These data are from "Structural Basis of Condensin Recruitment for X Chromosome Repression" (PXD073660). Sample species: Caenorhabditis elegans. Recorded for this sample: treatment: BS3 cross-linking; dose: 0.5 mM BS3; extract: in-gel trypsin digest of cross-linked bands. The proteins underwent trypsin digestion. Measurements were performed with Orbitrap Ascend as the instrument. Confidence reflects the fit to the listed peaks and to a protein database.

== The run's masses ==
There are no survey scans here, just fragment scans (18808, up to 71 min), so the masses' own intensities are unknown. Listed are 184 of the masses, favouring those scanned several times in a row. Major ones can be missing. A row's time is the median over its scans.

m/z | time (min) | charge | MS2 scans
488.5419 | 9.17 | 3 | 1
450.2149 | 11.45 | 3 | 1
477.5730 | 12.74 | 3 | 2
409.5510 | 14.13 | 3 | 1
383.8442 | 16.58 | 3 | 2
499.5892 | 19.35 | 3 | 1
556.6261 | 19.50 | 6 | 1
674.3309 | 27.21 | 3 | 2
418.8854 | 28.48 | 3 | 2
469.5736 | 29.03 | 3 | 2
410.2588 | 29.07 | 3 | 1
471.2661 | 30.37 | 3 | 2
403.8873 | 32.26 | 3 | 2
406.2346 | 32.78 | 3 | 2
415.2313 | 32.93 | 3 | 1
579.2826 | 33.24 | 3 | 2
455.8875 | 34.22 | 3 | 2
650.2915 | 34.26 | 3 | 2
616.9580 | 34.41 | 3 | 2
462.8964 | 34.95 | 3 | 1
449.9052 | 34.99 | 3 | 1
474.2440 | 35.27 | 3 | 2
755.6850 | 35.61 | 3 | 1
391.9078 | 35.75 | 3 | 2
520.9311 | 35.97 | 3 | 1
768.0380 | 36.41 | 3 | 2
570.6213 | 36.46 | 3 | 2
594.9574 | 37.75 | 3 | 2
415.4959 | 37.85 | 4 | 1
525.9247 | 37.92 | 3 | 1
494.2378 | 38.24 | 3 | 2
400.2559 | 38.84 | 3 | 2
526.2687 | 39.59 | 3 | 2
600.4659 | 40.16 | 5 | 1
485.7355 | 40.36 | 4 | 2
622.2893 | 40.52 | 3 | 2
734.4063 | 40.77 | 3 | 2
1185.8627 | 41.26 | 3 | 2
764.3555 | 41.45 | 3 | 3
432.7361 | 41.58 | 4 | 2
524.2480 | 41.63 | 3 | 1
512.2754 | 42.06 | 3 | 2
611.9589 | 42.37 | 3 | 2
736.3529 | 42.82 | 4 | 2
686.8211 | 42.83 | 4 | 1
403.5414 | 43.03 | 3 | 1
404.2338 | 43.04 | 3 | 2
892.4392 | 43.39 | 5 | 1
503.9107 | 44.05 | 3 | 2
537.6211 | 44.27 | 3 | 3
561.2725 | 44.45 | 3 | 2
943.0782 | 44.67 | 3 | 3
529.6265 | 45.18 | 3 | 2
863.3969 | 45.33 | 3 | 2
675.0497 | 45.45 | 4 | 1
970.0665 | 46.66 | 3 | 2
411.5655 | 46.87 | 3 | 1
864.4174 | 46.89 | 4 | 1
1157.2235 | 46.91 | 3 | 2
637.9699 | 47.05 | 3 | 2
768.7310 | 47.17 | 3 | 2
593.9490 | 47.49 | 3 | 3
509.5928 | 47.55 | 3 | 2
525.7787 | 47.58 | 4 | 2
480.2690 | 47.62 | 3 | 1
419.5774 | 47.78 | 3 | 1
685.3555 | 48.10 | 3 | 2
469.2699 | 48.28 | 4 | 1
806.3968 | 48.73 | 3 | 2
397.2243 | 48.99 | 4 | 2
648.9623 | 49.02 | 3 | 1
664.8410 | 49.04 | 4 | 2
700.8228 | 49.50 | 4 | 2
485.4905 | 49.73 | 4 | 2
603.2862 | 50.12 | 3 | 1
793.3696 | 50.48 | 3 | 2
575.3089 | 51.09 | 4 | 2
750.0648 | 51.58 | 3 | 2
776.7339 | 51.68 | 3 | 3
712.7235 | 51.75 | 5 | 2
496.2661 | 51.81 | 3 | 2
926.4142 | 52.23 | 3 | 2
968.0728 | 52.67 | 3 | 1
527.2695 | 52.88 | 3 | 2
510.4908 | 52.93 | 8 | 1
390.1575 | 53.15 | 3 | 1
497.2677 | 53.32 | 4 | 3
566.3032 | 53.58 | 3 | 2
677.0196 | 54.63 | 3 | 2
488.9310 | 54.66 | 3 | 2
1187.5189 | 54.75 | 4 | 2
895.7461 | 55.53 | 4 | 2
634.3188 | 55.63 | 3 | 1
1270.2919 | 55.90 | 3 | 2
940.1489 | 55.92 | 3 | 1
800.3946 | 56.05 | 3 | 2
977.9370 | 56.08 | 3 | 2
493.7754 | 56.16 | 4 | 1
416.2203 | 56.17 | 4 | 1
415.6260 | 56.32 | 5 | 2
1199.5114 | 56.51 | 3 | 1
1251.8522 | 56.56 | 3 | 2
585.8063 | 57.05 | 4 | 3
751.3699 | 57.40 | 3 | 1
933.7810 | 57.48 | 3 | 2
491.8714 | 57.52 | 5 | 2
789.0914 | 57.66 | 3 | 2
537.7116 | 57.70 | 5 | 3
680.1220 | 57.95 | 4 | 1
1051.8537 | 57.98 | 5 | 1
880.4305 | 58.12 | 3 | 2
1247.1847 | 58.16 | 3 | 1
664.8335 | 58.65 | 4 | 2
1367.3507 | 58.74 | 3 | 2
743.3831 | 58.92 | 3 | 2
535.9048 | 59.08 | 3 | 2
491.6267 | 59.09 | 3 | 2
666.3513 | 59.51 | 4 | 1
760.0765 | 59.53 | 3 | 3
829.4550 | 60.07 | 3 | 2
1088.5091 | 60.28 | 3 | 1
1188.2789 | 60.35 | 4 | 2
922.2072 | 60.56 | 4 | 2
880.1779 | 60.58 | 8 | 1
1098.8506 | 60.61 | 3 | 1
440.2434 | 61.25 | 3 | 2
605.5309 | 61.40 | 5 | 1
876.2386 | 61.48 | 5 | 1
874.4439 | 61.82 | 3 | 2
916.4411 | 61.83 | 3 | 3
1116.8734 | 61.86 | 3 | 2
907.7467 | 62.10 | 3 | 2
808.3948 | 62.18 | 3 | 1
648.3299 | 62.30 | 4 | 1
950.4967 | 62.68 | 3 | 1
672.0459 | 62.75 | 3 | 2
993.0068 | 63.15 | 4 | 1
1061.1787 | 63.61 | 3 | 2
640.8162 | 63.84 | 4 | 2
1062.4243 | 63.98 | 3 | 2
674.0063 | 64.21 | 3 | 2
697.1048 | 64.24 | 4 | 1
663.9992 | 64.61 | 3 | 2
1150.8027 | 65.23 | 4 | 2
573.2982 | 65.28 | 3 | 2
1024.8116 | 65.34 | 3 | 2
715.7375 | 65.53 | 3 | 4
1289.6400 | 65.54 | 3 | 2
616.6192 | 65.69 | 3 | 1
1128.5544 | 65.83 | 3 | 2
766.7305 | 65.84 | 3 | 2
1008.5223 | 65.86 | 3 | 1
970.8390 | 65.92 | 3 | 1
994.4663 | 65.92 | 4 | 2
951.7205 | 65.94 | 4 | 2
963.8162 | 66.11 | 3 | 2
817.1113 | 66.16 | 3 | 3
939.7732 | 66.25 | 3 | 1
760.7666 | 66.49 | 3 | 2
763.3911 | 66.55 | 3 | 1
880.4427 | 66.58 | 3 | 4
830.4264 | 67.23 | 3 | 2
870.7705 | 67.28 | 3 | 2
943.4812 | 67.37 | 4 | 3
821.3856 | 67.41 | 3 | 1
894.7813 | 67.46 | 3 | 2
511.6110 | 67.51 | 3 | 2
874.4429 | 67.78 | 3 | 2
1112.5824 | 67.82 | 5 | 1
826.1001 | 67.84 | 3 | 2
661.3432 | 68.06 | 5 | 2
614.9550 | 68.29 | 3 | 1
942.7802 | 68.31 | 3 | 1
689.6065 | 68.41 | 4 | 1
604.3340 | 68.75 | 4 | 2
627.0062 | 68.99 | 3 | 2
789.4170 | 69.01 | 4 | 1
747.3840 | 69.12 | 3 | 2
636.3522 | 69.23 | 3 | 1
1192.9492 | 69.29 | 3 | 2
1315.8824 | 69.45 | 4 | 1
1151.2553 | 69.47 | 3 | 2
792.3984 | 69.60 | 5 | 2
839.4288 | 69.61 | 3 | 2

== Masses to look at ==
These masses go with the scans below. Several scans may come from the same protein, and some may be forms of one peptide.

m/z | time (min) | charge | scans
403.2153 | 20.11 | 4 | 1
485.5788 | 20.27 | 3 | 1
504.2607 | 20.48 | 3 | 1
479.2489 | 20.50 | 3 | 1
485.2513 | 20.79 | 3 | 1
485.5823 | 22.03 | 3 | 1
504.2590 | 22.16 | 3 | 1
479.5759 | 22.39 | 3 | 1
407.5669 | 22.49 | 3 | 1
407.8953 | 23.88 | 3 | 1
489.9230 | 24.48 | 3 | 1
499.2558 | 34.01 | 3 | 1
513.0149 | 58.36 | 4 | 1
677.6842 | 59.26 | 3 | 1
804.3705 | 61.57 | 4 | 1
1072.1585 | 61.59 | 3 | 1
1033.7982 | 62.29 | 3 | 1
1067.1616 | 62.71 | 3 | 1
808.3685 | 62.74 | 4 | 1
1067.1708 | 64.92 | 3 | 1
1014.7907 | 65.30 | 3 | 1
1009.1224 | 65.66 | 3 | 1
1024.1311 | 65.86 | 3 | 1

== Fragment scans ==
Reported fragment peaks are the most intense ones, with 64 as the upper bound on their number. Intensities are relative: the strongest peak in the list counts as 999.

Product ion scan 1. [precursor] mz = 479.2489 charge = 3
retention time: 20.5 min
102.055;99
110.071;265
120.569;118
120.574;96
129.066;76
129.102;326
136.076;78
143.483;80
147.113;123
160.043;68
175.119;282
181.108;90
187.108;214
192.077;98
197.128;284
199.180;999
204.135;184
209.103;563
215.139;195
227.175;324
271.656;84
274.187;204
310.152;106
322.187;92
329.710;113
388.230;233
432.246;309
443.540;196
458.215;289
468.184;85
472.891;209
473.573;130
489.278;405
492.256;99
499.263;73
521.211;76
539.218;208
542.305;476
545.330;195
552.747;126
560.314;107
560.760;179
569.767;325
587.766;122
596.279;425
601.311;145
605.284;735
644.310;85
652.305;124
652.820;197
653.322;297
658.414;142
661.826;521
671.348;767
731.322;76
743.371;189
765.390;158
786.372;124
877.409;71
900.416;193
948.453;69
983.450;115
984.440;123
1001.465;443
Explained peaks: no ion series assigned
Leading candidate: no reliable match

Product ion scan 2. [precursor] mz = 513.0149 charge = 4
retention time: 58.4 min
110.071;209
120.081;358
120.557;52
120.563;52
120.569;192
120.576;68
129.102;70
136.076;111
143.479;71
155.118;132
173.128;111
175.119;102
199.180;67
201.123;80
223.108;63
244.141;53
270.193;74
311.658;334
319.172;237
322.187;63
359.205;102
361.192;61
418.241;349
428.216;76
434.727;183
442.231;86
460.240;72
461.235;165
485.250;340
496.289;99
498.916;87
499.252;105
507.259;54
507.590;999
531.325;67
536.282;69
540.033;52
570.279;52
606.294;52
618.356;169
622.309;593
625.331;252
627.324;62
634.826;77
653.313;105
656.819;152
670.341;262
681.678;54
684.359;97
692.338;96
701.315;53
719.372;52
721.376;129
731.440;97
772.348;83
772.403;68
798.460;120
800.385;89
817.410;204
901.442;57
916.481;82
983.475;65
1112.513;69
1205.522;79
Explained peaks: {"imm(F)": 120.08, "y1": 175.12, "y2-H2O": 244.14, "b2": 270.19, "y3": 319.17, "y4": 418.24, "b4": 496.29, "y5": 531.33, "y6": 618.36, "b5": 625.33, "y7": 731.44, "b6": 772.40, "b7": 901.44, "b10": 1205.52}
Leading candidate: RIPEEFESC[+57.0215]GLLSIVGSR
Confidence: confident

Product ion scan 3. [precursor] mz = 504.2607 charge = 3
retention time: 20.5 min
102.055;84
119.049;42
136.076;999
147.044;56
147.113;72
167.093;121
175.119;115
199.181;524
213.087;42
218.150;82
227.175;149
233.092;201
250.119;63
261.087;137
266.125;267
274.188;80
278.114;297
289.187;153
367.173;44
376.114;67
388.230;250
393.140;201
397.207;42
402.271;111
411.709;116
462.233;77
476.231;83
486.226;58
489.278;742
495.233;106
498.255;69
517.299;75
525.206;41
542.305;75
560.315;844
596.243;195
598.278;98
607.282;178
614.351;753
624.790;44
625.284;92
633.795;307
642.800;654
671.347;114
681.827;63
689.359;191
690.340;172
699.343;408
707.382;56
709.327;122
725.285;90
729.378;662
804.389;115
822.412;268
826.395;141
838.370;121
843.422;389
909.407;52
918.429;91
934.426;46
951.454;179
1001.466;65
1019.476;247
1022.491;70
Explained peaks: {"imm(E)": 102.06, "y1": 175.12, "a2": 199.18, "b2": 227.18, "int AH[+57.0215]": 266.13, "y2": 274.19, "int AH[+57.0215]T": 367.17, "y3": 388.23, "b7(2+)": 411.71, "b8(2+)": 476.23, "y4": 489.28, "p-H2O(3+)": 498.26, "int H[+57.0215]TND": 525.21, "y5-H2O": 542.31, "y5": 560.32, "y10-H2O(2+)": 598.28, "y10(2+)": 607.28, "y11-H2O(2+)": 633.80, "y11(2+)": 642.80, "y6-H2O": 671.35, "y6": 689.36, "y12-H2O(2+)": 690.34, "y12(2+)": 699.34, "b6": 707.38, "y7": 804.39, "b7": 822.41, "y8": 918.43, "b8-NH3": 934.43, "b8": 951.45, "y9-H2O": 1001.47, "y9": 1019.48, "b9": 1022.49}
Leading candidate: LLAH[+57.0215]TNDEATNVR
Confidence: probable

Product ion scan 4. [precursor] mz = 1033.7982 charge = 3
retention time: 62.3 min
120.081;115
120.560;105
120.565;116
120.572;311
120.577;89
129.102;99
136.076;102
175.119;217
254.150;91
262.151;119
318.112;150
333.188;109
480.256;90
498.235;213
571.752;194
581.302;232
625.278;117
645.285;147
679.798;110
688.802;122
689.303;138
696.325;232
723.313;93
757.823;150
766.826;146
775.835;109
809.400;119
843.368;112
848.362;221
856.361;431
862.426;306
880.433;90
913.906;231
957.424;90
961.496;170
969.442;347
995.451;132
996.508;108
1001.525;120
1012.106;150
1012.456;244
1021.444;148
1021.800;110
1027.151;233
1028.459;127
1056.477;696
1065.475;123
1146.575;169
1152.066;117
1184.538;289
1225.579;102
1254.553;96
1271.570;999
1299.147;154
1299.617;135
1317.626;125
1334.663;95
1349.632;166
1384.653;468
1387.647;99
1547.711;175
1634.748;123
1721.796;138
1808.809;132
Explained peaks: {"imm(F)": 120.08, "imm(Y)": 136.08, "y1": 175.12, "y2": 262.15, "b3-H2O": 318.11, "y3": 333.19, "y4": 480.26, "b9-H2O(2+)": 498.24, "y5": 581.30, "b5-H2O": 625.28, "y6": 696.33, "b7-H2O": 809.40, "y7": 856.36, "b8-H2O": 880.43, "y8": 969.44, "y9": 1056.48, "y10": 1184.54, "y11-NH3": 1254.55, "y11": 1271.57, "y12": 1384.65, "y13": 1547.71, "y14": 1634.75, "y16": 1808.81}
Leading candidate: M[+15.9949]STLH[+57.0215]ALADMFSSSYLSQSLC[+57.0215]DTFASR
Confidence: possible
Not ruled out: [+57.0215]-M[+15.9949]STLHALADMFSSSYLSQSLC[+57.0215]DTFASR (unlikely)

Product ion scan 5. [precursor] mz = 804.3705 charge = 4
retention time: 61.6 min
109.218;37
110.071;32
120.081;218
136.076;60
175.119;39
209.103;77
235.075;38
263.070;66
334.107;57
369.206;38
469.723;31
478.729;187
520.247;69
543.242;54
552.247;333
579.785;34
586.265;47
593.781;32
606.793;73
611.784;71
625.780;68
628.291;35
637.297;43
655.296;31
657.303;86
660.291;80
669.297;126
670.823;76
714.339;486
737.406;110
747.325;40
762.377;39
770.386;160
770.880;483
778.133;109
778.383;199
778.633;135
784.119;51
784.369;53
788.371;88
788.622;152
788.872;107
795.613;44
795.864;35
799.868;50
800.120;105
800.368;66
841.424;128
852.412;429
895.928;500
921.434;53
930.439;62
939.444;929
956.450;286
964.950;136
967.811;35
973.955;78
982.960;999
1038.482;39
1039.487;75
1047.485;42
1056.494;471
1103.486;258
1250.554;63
Explained peaks: {"imm(H)": 110.07, "imm(F)": 120.08, "imm(Y)": 136.08, "y1": 175.12, "int HA": 209.10, "b2": 235.08, "int DM[+15.9949]": 263.07, "int ADM[+15.9949]": 334.11, "y6(2+)": 369.21, "b9-H2O(2+)": 469.72, "b9(2+)": 478.73, "b10-H2O(2+)": 543.24, "b10(2+)": 552.25, "b5": 586.27, "y10(2+)": 606.79, "b11(2+)": 625.78, "b6": 657.30, "b12-H2O(2+)": 660.29, "b12(2+)": 669.30, "y11(2+)": 670.82, "y12(2+)": 714.34, "y6": 737.41, "b14-H2O(2+)": 747.33, "b7": 770.39, "y13(2+)": 770.88, "p-CH4SO(4+)": 788.37, "p-CH4SO(4+) iso1": 788.62, "p-CH4SO(4+) iso2": 788.87, "p-H2O(4+)": 799.87, "p-NH3(4+)": 800.12, "p-NH3(4+) iso1": 800.37, "b8": 841.42, "y14(2+)": 852.41, "y15(2+)": 895.93, "y16-H2O(2+)": 930.44, "y16(2+)": 939.44, "b9": 956.45, "y17-H2O(2+)": 973.96, "y17(2+)": 982.96, "b10-CH4SO": 1039.49, "y18-H2O(2+)": 1047.49, "y18(2+)": 1056.49, "b10": 1103.49, "b11": 1250.55}
Leading candidate: M[+15.9949]STLHALADM[+15.9949]FSSSYLSQSLC[+57.0215]DTFASRR
Confidence: confident

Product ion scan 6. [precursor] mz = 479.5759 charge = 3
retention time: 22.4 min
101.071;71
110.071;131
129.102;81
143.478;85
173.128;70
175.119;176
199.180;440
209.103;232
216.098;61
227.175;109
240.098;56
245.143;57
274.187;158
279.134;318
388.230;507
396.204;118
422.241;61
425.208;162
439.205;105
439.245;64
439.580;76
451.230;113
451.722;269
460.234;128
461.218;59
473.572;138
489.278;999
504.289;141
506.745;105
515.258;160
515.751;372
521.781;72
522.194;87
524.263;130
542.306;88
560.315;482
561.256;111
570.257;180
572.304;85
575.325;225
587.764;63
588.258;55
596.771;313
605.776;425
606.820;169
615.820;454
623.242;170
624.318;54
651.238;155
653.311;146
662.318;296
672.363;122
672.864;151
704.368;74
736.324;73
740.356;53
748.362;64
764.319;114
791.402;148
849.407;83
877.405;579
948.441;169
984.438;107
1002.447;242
Relative to scan 3, this peptide measures about 74.05 Da lighter. Recurring here: scan 3's b2, y1, y2, y3, y4 and y5. Moved by the same mass, divided by the ion's charge: scan 3's b7 to 748.36, b8 to 877.41, b8(2+) to 439.21, b9 to 948.44, y10(2+) to 570.26.
Explained peaks: {"imm(H)": 110.07, "y1": 175.12, "a2": 199.18, "int AH": 209.10, "int TN": 216.10, "b2": 227.18, "y4(2+)": 245.14, "y2": 274.19, "y3": 388.23, "b8(2+)": 439.21, "p-H2O(3+)": 473.57, "y4": 489.28, "y5-H2O": 542.31, "y5": 560.32, "y10-H2O(2+)": 561.26, "y10(2+)": 570.26, "y11-H2O(2+)": 596.77, "y11(2+)": 605.78, "y12-H2O(2+)": 653.31, "y12(2+)": 662.32, "b7": 748.36, "a8": 849.41, "b8": 877.41, "b9": 948.44, "y9-H2O": 984.44, "y9": 1002.45}
Leading candidate: LLAHTN[-17.0265]DEATNVR
Confidence: likely

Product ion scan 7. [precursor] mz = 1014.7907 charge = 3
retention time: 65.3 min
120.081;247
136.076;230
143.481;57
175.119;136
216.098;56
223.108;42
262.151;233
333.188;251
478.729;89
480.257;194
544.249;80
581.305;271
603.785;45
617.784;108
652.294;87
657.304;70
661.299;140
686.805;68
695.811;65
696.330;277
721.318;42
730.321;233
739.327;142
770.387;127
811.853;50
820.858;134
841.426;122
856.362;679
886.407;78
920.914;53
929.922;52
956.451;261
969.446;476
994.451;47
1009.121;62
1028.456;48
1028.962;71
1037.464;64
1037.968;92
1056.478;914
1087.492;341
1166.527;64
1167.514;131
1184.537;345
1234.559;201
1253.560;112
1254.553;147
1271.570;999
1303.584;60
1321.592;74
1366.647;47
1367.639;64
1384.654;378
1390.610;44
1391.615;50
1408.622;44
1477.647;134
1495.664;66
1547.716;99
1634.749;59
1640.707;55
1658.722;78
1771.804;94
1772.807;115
Relative to scan 5, this peptide measures about 172.10 Da lighter. Recurring here: that scan's b6, b7, b8, b9, b9(2+) and y1.
Explained peaks: {"imm(F)": 120.08, "imm(Y)": 136.08, "y1": 175.12, "int SQ": 216.10, "y2": 262.15, "y3": 333.19, "b9(2+)": 478.73, "y4": 480.26, "b10(2+)": 544.25, "y5": 581.31, "b11(2+)": 617.78, "b12-H2O(2+)": 652.29, "b6": 657.30, "b12(2+)": 661.30, "b13-H2O(2+)": 695.81, "y6": 696.33, "b14-H2O(2+)": 739.33, "b7": 770.39, "b15-H2O(2+)": 820.86, "b8": 841.43, "y7": 856.36, "b16(2+)": 886.41, "b17-H2O(2+)": 920.91, "b17(2+)": 929.92, "b9": 956.45, "y8": 969.45, "p-NH3(3+)": 1009.12, "b19-H2O(2+)": 1028.46, "b19-NH3(2+)": 1028.96, "b19(2+)": 1037.46, "b19(2+) iso1": 1037.97, "y9": 1056.48, "b10": 1087.49, "y10-H2O": 1166.53, "y10-NH3": 1167.51, "y10": 1184.54, "b11": 1234.56, "y11-H2O": 1253.56, "y11-NH3": 1254.55, "y11": 1271.57, "b12-H2O": 1303.58, "b12": 1321.59, "y12-H2O": 1366.65, "y12-H2O iso1": 1367.64, "y12": 1384.65, "b13-H2O": 1390.61, "b13-H2O iso1": 1391.62, "b13": 1408.62, "b14-H2O": 1477.65, "b14": 1495.66, "y13": 1547.72, "y14": 1634.75, "b15-H2O": 1640.71, "b15": 1658.72, "b16": 1771.80, "b16 iso1": 1772.81}
Leading candidate: M[+15.9949]STLHALADMFSSSYLSQSLC[+57.0215]DTFASR
Confidence: confident

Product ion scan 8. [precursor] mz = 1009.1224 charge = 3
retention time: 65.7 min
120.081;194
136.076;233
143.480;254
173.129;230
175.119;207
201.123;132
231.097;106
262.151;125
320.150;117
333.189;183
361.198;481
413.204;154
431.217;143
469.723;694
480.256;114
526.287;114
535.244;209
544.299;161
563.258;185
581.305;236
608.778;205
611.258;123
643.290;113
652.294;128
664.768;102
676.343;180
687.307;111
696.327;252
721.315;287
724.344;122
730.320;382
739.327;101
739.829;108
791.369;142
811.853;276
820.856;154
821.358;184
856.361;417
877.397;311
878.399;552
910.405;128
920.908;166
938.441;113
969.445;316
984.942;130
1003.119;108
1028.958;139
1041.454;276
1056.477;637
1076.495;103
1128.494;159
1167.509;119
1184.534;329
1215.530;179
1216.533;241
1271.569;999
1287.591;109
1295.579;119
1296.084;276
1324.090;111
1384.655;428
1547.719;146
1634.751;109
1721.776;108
Explained peaks: no ion series assigned
Leading candidate: unidentified

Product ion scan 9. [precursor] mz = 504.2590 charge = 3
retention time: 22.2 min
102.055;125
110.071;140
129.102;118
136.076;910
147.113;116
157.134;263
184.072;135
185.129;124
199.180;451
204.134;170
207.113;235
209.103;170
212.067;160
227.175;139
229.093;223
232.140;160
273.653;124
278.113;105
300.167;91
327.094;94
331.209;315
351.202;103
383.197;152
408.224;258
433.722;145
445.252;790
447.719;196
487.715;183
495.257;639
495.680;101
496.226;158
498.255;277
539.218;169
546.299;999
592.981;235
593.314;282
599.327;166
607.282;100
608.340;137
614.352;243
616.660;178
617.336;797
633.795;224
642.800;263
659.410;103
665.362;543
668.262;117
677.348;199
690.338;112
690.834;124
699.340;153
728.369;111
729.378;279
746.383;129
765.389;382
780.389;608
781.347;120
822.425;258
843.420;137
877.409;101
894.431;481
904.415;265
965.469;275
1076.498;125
Explained peaks: no ion series assigned
Leading candidate: unassigned

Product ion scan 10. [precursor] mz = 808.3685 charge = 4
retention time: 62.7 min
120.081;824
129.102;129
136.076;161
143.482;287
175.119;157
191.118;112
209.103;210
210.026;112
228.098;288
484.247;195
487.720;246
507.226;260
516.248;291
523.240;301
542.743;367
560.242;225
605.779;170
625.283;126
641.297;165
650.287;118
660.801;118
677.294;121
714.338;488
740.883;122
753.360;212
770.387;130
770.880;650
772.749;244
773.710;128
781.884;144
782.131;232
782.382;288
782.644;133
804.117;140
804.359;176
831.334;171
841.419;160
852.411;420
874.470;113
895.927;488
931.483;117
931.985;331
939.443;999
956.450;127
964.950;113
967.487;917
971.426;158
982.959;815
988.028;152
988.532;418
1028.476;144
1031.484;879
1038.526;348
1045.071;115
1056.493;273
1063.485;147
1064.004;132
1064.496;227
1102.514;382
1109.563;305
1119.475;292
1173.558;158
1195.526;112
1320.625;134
Explained peaks: {"imm(F)": 120.08, "imm(Y)": 136.08, "y1": 175.12, "b10(2+)": 560.24, "b12(2+)": 677.29, "y12(2+)": 714.34, "b7": 770.39, "y13(2+)": 770.88, "p-NH3(4+)": 804.12, "b8": 841.42, "y14(2+)": 852.41, "y15(2+)": 895.93, "y16(2+)": 939.44, "b9": 956.45, "y17(2+)": 982.96, "y27(3+)": 1028.48, "y18(2+)": 1056.49, "b10": 1119.48, "y20(2+)": 1195.53}
Leading candidate: M[+15.9949]STLHALADM[+31.9898]FSSSYLSQSLC[+57.0215]DTFASRR
Confidence: unlikely

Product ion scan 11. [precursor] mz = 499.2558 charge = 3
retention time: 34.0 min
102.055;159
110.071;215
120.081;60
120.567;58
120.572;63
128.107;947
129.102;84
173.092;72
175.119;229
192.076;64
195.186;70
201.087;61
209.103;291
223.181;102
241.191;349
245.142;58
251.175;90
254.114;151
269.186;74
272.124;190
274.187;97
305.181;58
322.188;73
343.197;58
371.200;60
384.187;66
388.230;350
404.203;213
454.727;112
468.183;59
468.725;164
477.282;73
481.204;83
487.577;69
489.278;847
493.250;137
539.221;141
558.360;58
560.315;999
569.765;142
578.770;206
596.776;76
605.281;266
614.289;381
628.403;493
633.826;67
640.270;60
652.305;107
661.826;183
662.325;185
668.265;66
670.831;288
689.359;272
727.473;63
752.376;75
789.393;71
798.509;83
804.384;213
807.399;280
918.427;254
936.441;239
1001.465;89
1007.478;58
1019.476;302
Compared with scan 3, the neutral mass is about 15.01 Da lighter. The peaks in common include scan 3's y2, y3, y4, y5, y6, y7, y8 and y9. Moved by the same mass, divided by the ion's charge: that scan's b7 to 807.40, b7(2+) to 404.20, b8 to 936.44, b8(2+) to 468.73, b9 to 1007.48.
Explained peaks: {"imm(E)": 102.06, "imm(H)": 110.07, "a1": 128.11, "int AT": 173.09, "y1": 175.12, "int EA": 201.09, "int AH": 209.10, "a2": 241.19, "y4(2+)": 245.14, "b2-H2O": 251.18, "b2": 269.19, "y2": 274.19, "int LAH": 322.19, "y3-NH3": 371.20, "y3": 388.23, "b7(2+)": 404.20, "int HTND": 468.18, "b8(2+)": 468.73, "b4": 477.28, "y4": 489.28, "p-H2O(3+)": 493.25, "y5": 560.32, "y10-H2O(2+)": 569.77, "y10(2+)": 578.77, "y11-H2O(2+)": 605.28, "y11(2+)": 614.29, "y12-H2O(2+)": 661.83, "y12-H2O(2+) iso1": 662.33, "y12(2+)": 670.83, "y6": 689.36, "b7-H2O": 789.39, "y7": 804.38, "b7": 807.40, "y8": 918.43, "b8": 936.44, "y9-H2O": 1001.47, "b9": 1007.48, "y9": 1019.48}
Leading candidate: [+42.0106]-LLAHTNDEATNVR
Confidence: likely

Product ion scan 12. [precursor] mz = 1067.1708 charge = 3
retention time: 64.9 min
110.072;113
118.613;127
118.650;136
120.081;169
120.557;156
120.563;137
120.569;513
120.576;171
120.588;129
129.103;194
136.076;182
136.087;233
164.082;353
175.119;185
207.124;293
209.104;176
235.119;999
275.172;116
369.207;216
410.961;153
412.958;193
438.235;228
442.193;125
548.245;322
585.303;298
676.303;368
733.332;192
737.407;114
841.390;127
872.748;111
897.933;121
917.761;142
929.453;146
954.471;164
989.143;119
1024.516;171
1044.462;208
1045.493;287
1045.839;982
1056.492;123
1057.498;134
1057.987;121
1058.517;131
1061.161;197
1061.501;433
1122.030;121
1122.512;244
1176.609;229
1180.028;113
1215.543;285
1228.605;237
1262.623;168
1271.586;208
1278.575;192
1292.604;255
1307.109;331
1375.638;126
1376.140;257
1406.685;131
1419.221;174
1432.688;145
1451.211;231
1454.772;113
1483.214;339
Explained peaks: {"imm(H)": 110.07, "imm(F)": 120.08, "imm(Y)": 136.08, "y1": 175.12, "y6(2+)": 369.21, "y6": 737.41, "p-CH4SO(3+)": 1045.49, "y18(2+)": 1056.49, "p-NH3(3+)": 1061.16, "p-NH3(3+) iso1": 1061.50, "y22(2+)": 1271.59, "y23(2+)": 1307.11, "y24(2+)": 1375.64, "y24(2+) iso1": 1376.14}
Leading candidate: M[+15.9949]STLHALADMFSSSYLSQSLC[+57.0215]DTFASRR via the M+1 peak
Confidence: probable

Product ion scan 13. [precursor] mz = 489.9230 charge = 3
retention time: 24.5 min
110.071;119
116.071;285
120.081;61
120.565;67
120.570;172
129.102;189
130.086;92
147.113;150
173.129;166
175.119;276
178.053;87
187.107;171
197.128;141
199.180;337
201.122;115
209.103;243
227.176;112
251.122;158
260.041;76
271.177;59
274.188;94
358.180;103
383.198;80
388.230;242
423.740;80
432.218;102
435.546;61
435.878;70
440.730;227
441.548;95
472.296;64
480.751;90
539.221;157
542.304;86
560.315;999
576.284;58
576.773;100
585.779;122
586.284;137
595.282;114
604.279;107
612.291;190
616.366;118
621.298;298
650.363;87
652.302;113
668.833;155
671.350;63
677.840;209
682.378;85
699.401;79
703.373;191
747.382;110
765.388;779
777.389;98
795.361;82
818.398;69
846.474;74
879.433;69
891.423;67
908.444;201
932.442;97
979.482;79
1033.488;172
Compared with scan 3, this peptide measures about 43.01 Da lighter. The peaks in common include scan 3's b2, y1, y2, y3 and y5. Shifted by that mass, divided by the ion's charge: scan 3's b8 to 908.44, b9 to 979.48, y10(2+) to 585.78, y11(2+) to 621.30, y12(2+) to 677.84.
Explained peaks: {"imm(H)": 110.07, "y1": 175.12, "a2": 199.18, "int AH": 209.10, "b2": 227.18, "y2": 274.19, "b7(2+)": 383.20, "y3": 388.23, "y5-H2O": 542.30, "y5": 560.32, "y10-H2O(2+)": 576.77, "y10(2+)": 585.78, "y10(2+) iso1": 586.28, "y11-H2O(2+)": 612.29, "y11(2+)": 621.30, "b6": 650.36, "y12-H2O(2+)": 668.83, "y12(2+)": 677.84, "y6": 703.37, "b7-H2O": 747.38, "b7": 765.39, "y7": 818.40, "b8-NH3": 891.42, "b8": 908.44, "y8": 932.44, "b9": 979.48, "y9": 1033.49}
Leading candidate: LLAHTNDE[+14.0157]ATNVR
Confidence: probable

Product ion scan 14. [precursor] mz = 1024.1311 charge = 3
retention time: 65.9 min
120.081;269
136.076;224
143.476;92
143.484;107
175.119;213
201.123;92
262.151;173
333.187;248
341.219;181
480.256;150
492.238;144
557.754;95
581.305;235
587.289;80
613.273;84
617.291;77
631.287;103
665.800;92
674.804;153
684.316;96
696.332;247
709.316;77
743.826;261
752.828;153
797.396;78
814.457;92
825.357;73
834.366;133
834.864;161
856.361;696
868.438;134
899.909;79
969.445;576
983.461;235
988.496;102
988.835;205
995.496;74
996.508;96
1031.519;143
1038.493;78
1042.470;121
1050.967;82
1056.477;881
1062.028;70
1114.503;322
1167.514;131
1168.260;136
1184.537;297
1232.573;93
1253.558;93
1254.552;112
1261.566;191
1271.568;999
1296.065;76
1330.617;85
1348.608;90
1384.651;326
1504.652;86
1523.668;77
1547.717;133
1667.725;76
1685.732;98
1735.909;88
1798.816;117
Explained peaks: {"imm(F)": 120.08, "imm(Y)": 136.08, "y1": 175.12, "int LS": 201.12, "y2": 262.15, "y3": 333.19, "y4": 480.26, "y5": 581.31, "y12-NH3(2+)": 684.32, "y6": 696.33, "y7": 856.36, "y8": 969.45, "y9": 1056.48, "y10-NH3": 1167.51, "y10": 1184.54, "y11-H2O": 1253.56, "y11-NH3": 1254.55, "y11": 1271.57, "b23(2+)": 1296.07, "y12": 1384.65, "y13": 1547.72}
Leading candidate: MST[+27.9949]LHALADM[+15.9949]FSSSYLSQSLC[+57.0215]DTFASR
Confidence: unlikely
Not ruled out: M[+15.9949]STLHALADMFSS[+27.9949]SYLSQSLC[+57.0215]DTFASR (unlikely); M[+15.9949]STLHALADMFSSS[+27.9949]YLSQSLC[+57.0215]DTFASR (unlikely); M[+15.9949]STLHALADMFS[+27.9949]SSYLSQSLC[+57.0215]DTFASR (unlikely)

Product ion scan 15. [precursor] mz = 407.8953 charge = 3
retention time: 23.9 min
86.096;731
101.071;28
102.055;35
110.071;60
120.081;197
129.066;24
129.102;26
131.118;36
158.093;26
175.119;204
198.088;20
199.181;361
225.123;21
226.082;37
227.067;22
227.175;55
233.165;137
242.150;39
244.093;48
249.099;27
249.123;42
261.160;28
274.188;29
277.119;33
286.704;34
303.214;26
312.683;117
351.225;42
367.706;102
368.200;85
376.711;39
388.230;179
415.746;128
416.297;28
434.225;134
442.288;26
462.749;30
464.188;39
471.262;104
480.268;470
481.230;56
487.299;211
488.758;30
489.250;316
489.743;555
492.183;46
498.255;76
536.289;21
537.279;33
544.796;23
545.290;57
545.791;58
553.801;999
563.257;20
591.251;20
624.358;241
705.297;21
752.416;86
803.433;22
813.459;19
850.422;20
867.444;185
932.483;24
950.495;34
Explained peaks: {"imm(L/I)": 86.10, "imm(Q)": 101.07, "imm(H)": 110.07, "y1-NH3": 158.09, "y1": 175.12, "a2": 199.18, "b2": 227.18, "int LQ": 242.15, "int QN[+0.9840]": 244.09, "y2": 274.19, "y5(2+)": 312.68, "y6(2+)": 376.71, "y3": 388.23, "y7(2+)": 434.23, "y4": 487.30, "y8-NH3(2+)": 489.74, "y8(2+)": 498.26, "y5": 624.36, "y6": 752.42, "y7-NH3": 850.42, "y7": 867.44}
Leading candidate: LLQN[+0.9840]QHVNVR
Confidence: confident

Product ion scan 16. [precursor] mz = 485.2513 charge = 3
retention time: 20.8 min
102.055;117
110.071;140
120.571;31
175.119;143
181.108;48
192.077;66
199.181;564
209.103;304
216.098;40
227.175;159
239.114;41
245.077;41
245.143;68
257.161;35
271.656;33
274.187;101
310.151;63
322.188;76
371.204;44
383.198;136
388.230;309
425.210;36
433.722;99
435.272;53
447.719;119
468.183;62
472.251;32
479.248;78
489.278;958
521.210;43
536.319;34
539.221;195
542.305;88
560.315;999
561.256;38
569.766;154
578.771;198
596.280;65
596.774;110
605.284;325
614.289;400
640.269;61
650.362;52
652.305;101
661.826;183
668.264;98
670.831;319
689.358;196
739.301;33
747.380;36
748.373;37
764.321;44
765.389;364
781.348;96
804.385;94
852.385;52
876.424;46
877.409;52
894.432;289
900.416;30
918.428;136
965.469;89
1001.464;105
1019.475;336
Compared with scan 3, this peptide measures about 57.03 Da lighter. Recurring here: scan 3's y2, y3, y4, y5, y6, y7, y8 and y9. Shifted by that mass, divided by the ion's charge: that scan's b6 to 650.36, b7 to 765.39, b7(2+) to 383.20, b8 to 894.43, b8(2+) to 447.72.
Explained peaks: {"imm(E)": 102.06, "imm(H)": 110.07, "y1": 175.12, "int AH-CO": 181.11, "a2": 199.18, "int AH": 209.10, "int TN": 216.10, "b2": 227.18, "int HT": 239.11, "int DE": 245.08, "y4(2+)": 245.14, "y2-NH3": 257.16, "y5-H2O(2+)": 271.66, "y2": 274.19, "int AHT": 310.15, "int LAH": 322.19, "y3-NH3": 371.20, "b7(2+)": 383.20, "y3": 388.23, "b4": 435.27, "b8(2+)": 447.72, "int HTND": 468.18, "y4-NH3": 472.25, "p-H2O(3+)": 479.25, "y4": 489.28, "b5": 536.32, "y5-H2O": 542.31, "y5": 560.32, "y10-H2O(2+)": 569.77, "y10(2+)": 578.77, "y11-H2O(2+)": 605.28, "y11(2+)": 614.29, "b6": 650.36, "y12-H2O(2+)": 661.83, "y12(2+)": 670.83, "y6": 689.36, "b7-H2O": 747.38, "b7": 765.39, "y7": 804.39, "b8-H2O": 876.42, "b8-NH3": 877.41, "b8": 894.43, "y8-H2O": 900.42, "y8": 918.43, "b9": 965.47, "y9-H2O": 1001.46, "y9": 1019.48}
Leading candidate: LLAHTNDEATNVR
Confidence: confident

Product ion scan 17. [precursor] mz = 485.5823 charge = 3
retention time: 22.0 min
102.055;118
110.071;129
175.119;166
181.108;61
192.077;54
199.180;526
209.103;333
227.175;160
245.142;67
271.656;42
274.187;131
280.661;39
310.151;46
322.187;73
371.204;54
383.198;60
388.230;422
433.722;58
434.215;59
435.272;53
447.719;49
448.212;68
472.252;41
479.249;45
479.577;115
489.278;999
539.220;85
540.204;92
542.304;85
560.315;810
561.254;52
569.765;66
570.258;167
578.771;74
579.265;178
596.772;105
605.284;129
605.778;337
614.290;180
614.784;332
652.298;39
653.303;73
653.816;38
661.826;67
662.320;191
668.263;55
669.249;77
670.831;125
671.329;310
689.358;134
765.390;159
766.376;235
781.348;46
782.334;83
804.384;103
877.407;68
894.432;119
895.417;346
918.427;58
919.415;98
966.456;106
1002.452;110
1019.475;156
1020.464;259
Explained peaks: {"imm(E)": 102.06, "imm(H)": 110.07, "y1": 175.12, "int AH-CO": 181.11, "a2": 199.18, "int AH": 209.10, "b2": 227.18, "y4(2+)": 245.14, "y5-H2O(2+)": 271.66, "y2": 274.19, "y5(2+)": 280.66, "int AHT": 310.15, "int LAH": 322.19, "y3-NH3": 371.20, "b7(2+)": 383.20, "y3": 388.23, "b4": 435.27, "b8(2+)": 447.72, "y4-NH3": 472.25, "p-H2O(3+)": 479.25, "p-NH3(3+)": 479.58, "y4": 489.28, "y5-H2O": 542.30, "y5": 560.32, "y10-H2O(2+)": 569.77, "y10-NH3(2+)": 570.26, "y10(2+)": 578.77, "y11-H2O(2+)": 605.28, "y11-NH3(2+)": 605.78, "y11(2+)": 614.29, "y12-H2O(2+)": 661.83, "y12-NH3(2+)": 662.32, "y12(2+)": 670.83, "y12(2+) iso1": 671.33, "y6": 689.36, "b7": 765.39, "y7": 804.38, "b8-NH3": 877.41, "b8": 894.43, "y8": 918.43, "y9-NH3": 1002.45, "y9": 1019.48}
Leading candidate: LLAHTNDEATNVR via the M+1 peak
Confidence: likely
Not ruled out: LLAHTN[+0.9840]DEATNVR (unlikely)

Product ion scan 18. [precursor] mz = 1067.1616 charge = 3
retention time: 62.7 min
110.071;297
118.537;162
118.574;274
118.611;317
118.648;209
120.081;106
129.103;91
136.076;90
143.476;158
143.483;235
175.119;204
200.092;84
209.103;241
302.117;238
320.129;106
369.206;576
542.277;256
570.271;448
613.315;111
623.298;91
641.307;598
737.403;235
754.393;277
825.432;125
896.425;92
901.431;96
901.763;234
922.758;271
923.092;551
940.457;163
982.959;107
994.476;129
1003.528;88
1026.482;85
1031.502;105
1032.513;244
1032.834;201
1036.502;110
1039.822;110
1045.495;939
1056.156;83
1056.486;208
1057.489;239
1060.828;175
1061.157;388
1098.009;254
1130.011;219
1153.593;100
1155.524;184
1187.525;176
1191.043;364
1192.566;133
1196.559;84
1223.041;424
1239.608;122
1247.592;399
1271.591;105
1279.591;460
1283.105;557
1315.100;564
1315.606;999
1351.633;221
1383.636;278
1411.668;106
Explained peaks: {"imm(H)": 110.07, "imm(F)": 120.08, "imm(Y)": 136.08, "y1": 175.12, "int HA": 209.10, "b3-H2O": 302.12, "b3": 320.13, "y6(2+)": 369.21, "a5": 542.28, "b5": 570.27, "a6": 613.32, "b6-H2O": 623.30, "b6": 641.31, "y6": 737.40, "b7": 754.39, "b8": 825.43, "b9": 940.46, "y17(2+)": 982.96, "p-CH4SO(3+)": 1045.50, "y18(2+)": 1056.49, "p-H2O(3+)": 1060.83, "p-NH3(3+)": 1061.16, "y19-CH4SO(2+)": 1098.01, "y19(2+)": 1130.01, "y20-CH4SO(2+)": 1155.52, "y20(2+)": 1187.53, "y21-CH4SO(2+)": 1191.04, "y21(2+)": 1223.04, "y22-CH4SO(2+)": 1247.59, "y22(2+)": 1279.59, "y23-CH4SO(2+)": 1283.11, "y23(2+)": 1315.10, "y23(2+) iso1": 1315.61, "y24-CH4SO(2+)": 1351.63, "y24(2+)": 1383.64}
Leading candidate: MSTLHALADM[+15.9949]FSSSYLSQSLC[+57.0215]DTFASRR via the M+1 peak
Confidence: probable

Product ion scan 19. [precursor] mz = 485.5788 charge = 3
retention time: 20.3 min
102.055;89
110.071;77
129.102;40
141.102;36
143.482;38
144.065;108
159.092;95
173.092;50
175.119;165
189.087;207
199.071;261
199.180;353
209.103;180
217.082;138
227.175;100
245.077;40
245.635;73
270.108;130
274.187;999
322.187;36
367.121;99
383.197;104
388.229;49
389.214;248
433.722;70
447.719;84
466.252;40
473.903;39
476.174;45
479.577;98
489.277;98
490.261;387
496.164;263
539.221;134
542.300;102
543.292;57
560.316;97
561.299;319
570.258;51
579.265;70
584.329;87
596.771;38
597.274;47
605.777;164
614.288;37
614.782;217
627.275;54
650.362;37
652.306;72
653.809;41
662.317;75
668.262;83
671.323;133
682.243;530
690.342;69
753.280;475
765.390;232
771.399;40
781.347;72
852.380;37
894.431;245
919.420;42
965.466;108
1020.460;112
Compared with scan 16, this peptide measures about 0.98 Da heavier. Recurring here: scan 16's b6, b7, b7(2+), b8, b8(2+), b9, y1 and y2. Moved by the same mass, divided by the ion's charge: that scan's y3 to 389.21, y4 to 490.26, y4(2+) to 245.64, y5 to 561.30, y6 to 690.34.
Explained peaks: {"imm(E)": 102.06, "imm(H)": 110.07, "int AT": 173.09, "y1": 175.12, "int TN[+0.9840]-CO": 189.09, "int TN[+0.9840]-H2O": 199.07, "a2": 199.18, "int AH": 209.10, "int TN[+0.9840]": 217.08, "b2": 227.18, "int DE": 245.08, "y4(2+)": 245.64, "y2": 274.19, "int LAH": 322.19, "b7(2+)": 383.20, "y3": 389.21, "b8(2+)": 447.72, "p-H2O(3+)": 479.58, "y4": 490.26, "y5-H2O": 543.29, "y5": 561.30, "y10-H2O(2+)": 570.26, "y10(2+)": 579.27, "y11-H2O(2+)": 605.78, "y11(2+)": 614.78, "b6": 650.36, "y12-H2O(2+)": 662.32, "y12(2+)": 671.32, "y6": 690.34, "b7": 765.39, "b8": 894.43, "y8": 919.42, "b9": 965.47, "y9": 1020.46}
Leading candidate: LLAHTNDEATN[+0.9840]VR
Confidence: confident

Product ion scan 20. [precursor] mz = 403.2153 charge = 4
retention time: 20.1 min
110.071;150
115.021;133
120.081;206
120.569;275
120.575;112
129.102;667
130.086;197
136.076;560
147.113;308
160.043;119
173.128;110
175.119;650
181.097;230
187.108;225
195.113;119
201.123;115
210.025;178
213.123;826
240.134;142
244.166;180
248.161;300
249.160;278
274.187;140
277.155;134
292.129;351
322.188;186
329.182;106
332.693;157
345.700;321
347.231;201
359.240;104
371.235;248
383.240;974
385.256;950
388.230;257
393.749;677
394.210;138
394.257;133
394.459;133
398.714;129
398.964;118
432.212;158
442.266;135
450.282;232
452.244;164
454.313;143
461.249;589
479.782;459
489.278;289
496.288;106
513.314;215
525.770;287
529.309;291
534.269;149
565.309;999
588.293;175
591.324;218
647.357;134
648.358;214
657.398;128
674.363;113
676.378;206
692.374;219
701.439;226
Relative to scan 3, this peptide measures about 99.07 Da heavier. Shared peaks include scan 3's y1, y2, y3 and y4. Moved by the same mass, divided by the ion's charge: scan 3's b7(2+) to 461.25 (b8(2+) here), b8(2+) to 525.77 (b9(2+) here).
Explained peaks: {"imm(H)": 110.07, "y1": 175.12, "y2": 274.19, "y3": 388.23, "p-H2O(4+)": 398.71, "p-NH3(4+)": 398.96, "b8-H2O(2+)": 452.24, "b4": 454.31, "b8(2+)": 461.25, "y4": 489.28, "b9(2+)": 525.77}
Leading candidate: RLLAHTNDEATNVR
Confidence: confident

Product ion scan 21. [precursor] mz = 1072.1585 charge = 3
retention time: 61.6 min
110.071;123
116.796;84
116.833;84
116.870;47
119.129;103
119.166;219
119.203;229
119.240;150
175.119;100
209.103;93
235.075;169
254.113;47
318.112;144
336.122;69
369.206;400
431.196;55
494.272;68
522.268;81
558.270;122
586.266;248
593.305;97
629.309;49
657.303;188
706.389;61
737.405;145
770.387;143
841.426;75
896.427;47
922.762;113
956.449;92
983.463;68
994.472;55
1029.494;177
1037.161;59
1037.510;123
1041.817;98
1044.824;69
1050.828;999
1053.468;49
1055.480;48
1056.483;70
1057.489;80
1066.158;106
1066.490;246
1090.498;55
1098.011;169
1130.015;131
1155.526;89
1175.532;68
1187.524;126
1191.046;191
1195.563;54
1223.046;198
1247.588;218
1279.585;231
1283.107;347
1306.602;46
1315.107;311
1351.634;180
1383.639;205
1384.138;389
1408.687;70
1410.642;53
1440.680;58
The same neutral mass as scan 5, at another charge and at about the same time. Recurring here: that scan's b5, b6, b7, b8, b9, y1, y6 and y6(2+).
Explained peaks: {"imm(H)": 110.07, "y1": 175.12, "int HA": 209.10, "b2": 235.08, "b3-H2O": 318.11, "b3": 336.12, "y6(2+)": 369.21, "b4-H2O": 431.20, "b5-CH4SO": 522.27, "a5": 558.27, "b5": 586.27, "b6-CH4SO": 593.31, "a6": 629.31, "b6": 657.30, "b7-CH4SO": 706.39, "y6": 737.41, "b7": 770.39, "b8": 841.43, "b9": 956.45, "p-CH4SO(3+)": 1050.83, "p-H2O(3+)": 1066.16, "p-NH3(3+)": 1066.49, "y19-CH4SO(2+)": 1098.01, "y19(2+)": 1130.02, "y20-CH4SO(2+)": 1155.53, "y20(2+)": 1187.52, "y21-CH4SO(2+)": 1191.05, "y10-NH3": 1195.56, "y21(2+)": 1223.05, "y22-CH4SO(2+)": 1247.59, "y22(2+)": 1279.59, "y23-CH4SO(2+)": 1283.11, "y23-NH3(2+)": 1306.60, "y23(2+)": 1315.11, "y24-CH4SO(2+)": 1351.63, "y24(2+)": 1383.64, "y24(2+) iso1": 1384.14, "y12-NH3": 1410.64}
Leading candidate: M[+15.9949]STLHALADM[+15.9949]FSSSYLSQSLC[+57.0215]DTFASRR
Confidence: probable

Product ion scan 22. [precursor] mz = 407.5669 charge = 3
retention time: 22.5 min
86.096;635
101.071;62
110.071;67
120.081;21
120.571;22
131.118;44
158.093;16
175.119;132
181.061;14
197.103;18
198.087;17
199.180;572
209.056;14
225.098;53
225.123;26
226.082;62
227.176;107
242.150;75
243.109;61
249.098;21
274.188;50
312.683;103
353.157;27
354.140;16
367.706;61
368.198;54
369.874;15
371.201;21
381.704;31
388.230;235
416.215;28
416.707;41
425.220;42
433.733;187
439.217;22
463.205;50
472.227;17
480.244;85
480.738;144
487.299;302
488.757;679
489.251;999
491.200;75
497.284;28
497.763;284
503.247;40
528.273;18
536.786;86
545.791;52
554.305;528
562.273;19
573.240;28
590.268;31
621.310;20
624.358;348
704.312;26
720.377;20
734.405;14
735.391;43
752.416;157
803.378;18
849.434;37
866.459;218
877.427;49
Relative to scan 15, this peptide measures about 0.99 Da lighter. Recurring here: that scan's b2, y1, y2, y3, y4, y5, y5(2+) and y6. Moved by the same mass, divided by the ion's charge: that scan's y7 to 866.46, y7(2+) to 433.73, y8(2+) to 497.76.
Explained peaks: {"imm(L/I)": 86.10, "imm(Q)": 101.07, "imm(H)": 110.07, "y1-NH3": 158.09, "y1": 175.12, "a2": 199.18, "b2": 227.18, "int LQ": 242.15, "int QN": 243.11, "y2": 274.19, "y5(2+)": 312.68, "y6-NH3(2+)": 368.20, "y9(3+)": 369.87, "y3-NH3": 371.20, "y3": 388.23, "y7-NH3(2+)": 425.22, "y7(2+)": 433.73, "y4": 487.30, "y8-NH3(2+)": 489.25, "y8(2+)": 497.76, "y9-NH3(2+)": 545.79, "y9(2+)": 554.31, "y5": 624.36, "y6-NH3": 735.39, "y6": 752.42, "y7-NH3": 849.43, "y7": 866.46}
Leading candidate: LLQNQHVNVR
Confidence: confident

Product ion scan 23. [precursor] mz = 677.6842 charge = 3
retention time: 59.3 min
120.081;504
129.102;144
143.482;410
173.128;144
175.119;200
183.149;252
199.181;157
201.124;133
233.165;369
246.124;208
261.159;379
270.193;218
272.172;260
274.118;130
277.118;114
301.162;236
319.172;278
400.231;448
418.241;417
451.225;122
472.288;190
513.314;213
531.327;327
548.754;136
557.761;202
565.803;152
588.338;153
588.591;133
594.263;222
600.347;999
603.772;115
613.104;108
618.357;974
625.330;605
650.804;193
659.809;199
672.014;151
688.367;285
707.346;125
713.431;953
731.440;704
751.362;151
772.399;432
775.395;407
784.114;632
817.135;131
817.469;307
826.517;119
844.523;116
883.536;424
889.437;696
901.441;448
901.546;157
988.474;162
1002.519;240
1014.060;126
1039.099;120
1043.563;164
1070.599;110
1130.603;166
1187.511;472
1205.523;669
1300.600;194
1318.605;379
Explained peaks: {"imm(F)": 120.08, "y1": 175.12, "b2": 270.19, "int EF": 277.12, "y3-H2O": 301.16, "y3": 319.17, "y4-H2O": 400.23, "y4": 418.24, "b7(2+)": 451.23, "y5-H2O": 513.31, "y5": 531.33, "y11(2+)": 565.80, "b10-H2O(2+)": 594.26, "y6": 600.35, "b5": 625.33, "b11-H2O(2+)": 650.80, "b11(2+)": 659.81, "b12-H2O(2+)": 707.35, "y7": 713.43, "b6": 772.40, "y8": 826.52, "y9": 883.54, "b7": 901.44, "b8": 988.47, "y10": 1043.56, "y11": 1130.60, "b10-H2O": 1187.51, "b10": 1205.52, "b11-H2O": 1300.60, "b11": 1318.61}
Leading candidate: RIPEEFESC[+57.0215]GLLS[-18.0106]IVGSR
Confidence: unlikely
Not ruled out: RIPEEFESC[+57.0215]GLLSIVGS[-18.0106]R (unlikely)

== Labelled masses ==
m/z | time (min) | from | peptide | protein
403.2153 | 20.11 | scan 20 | RLLAHTNDEATNVR | dpy-28
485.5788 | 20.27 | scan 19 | LLAHTNDEATN[+0.9840]VR | dpy-28
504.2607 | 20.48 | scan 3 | LLAH[+57.0215]TNDEATNVR | dpy-28
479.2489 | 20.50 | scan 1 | not assigned | -
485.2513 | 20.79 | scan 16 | LLAHTNDEATNVR | dpy-28
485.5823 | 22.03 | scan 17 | LLAHTNDEATNVR via the M+1 peak (uncertain) | dpy-28
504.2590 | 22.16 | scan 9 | not assigned | -
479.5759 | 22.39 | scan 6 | LLAHTN[-17.0265]DEATNVR (uncertain) | dpy-28, if the peptide is right
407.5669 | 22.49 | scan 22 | LLQNQHVNVR | dpy-28
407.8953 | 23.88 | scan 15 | LLQN[+0.9840]QHVNVR | dpy-28
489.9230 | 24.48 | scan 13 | LLAHTNDE[+14.0157]ATNVR | dpy-28
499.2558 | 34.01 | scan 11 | [+42.0106]-LLAHTNDEATNVR (uncertain) | dpy-28, if the peptide is right
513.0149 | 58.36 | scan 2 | RIPEEFESC[+57.0215]GLLSIVGSR | dpy-28
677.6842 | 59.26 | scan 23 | RIPEEFESC[+57.0215]GLLS[-18.0106]IVGSR (only a guess) | dpy-28, if the peptide is right
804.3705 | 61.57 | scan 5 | M[+15.9949]STLHALADM[+15.9949]FSSSYLSQSLC[+57.0215]DTFASRR | dpy-28
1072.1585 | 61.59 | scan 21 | M[+15.9949]STLHALADM[+15.9949]FSSSYLSQSLC[+57.0215]DTFASRR | dpy-28
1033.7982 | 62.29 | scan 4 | M[+15.9949]STLH[+57.0215]ALADMFSSSYLSQSLC[+57.0215]DTFASR (only a guess) | dpy-28, if the peptide is right
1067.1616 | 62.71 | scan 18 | MSTLHALADM[+15.9949]FSSSYLSQSLC[+57.0215]DTFASRR via the M+1 peak | dpy-28
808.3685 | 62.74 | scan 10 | M[+15.9949]STLHALADM[+31.9898]FSSSYLSQSLC[+57.0215]DTFASRR (only a guess) | dpy-28, if the peptide is right
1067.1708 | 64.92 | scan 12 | M[+15.9949]STLHALADMFSSSYLSQSLC[+57.0215]DTFASRR via the M+1 peak | dpy-28
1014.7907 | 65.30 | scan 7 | M[+15.9949]STLHALADMFSSSYLSQSLC[+57.0215]DTFASR | dpy-28
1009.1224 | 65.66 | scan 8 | not assigned | -
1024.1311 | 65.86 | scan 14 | MST[+27.9949]LHALADM[+15.9949]FSSSYLSQSLC[+57.0215]DTFASR (only a guess) | dpy-28, if the peptide is right

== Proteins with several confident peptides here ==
- Scans 2, 3, 5, 7, 12, 13, 15, 16, 17, 18, 19, 20, 21 and 22: 6 peptides of Condensin complex subunit 1 (dpy-28, Q9U2M1). These scans cover residues 386-423, 432-445 and 460-477 of its 1499 residues. Scans 4, 6, 10, 11, 14 and 23 may belong here too.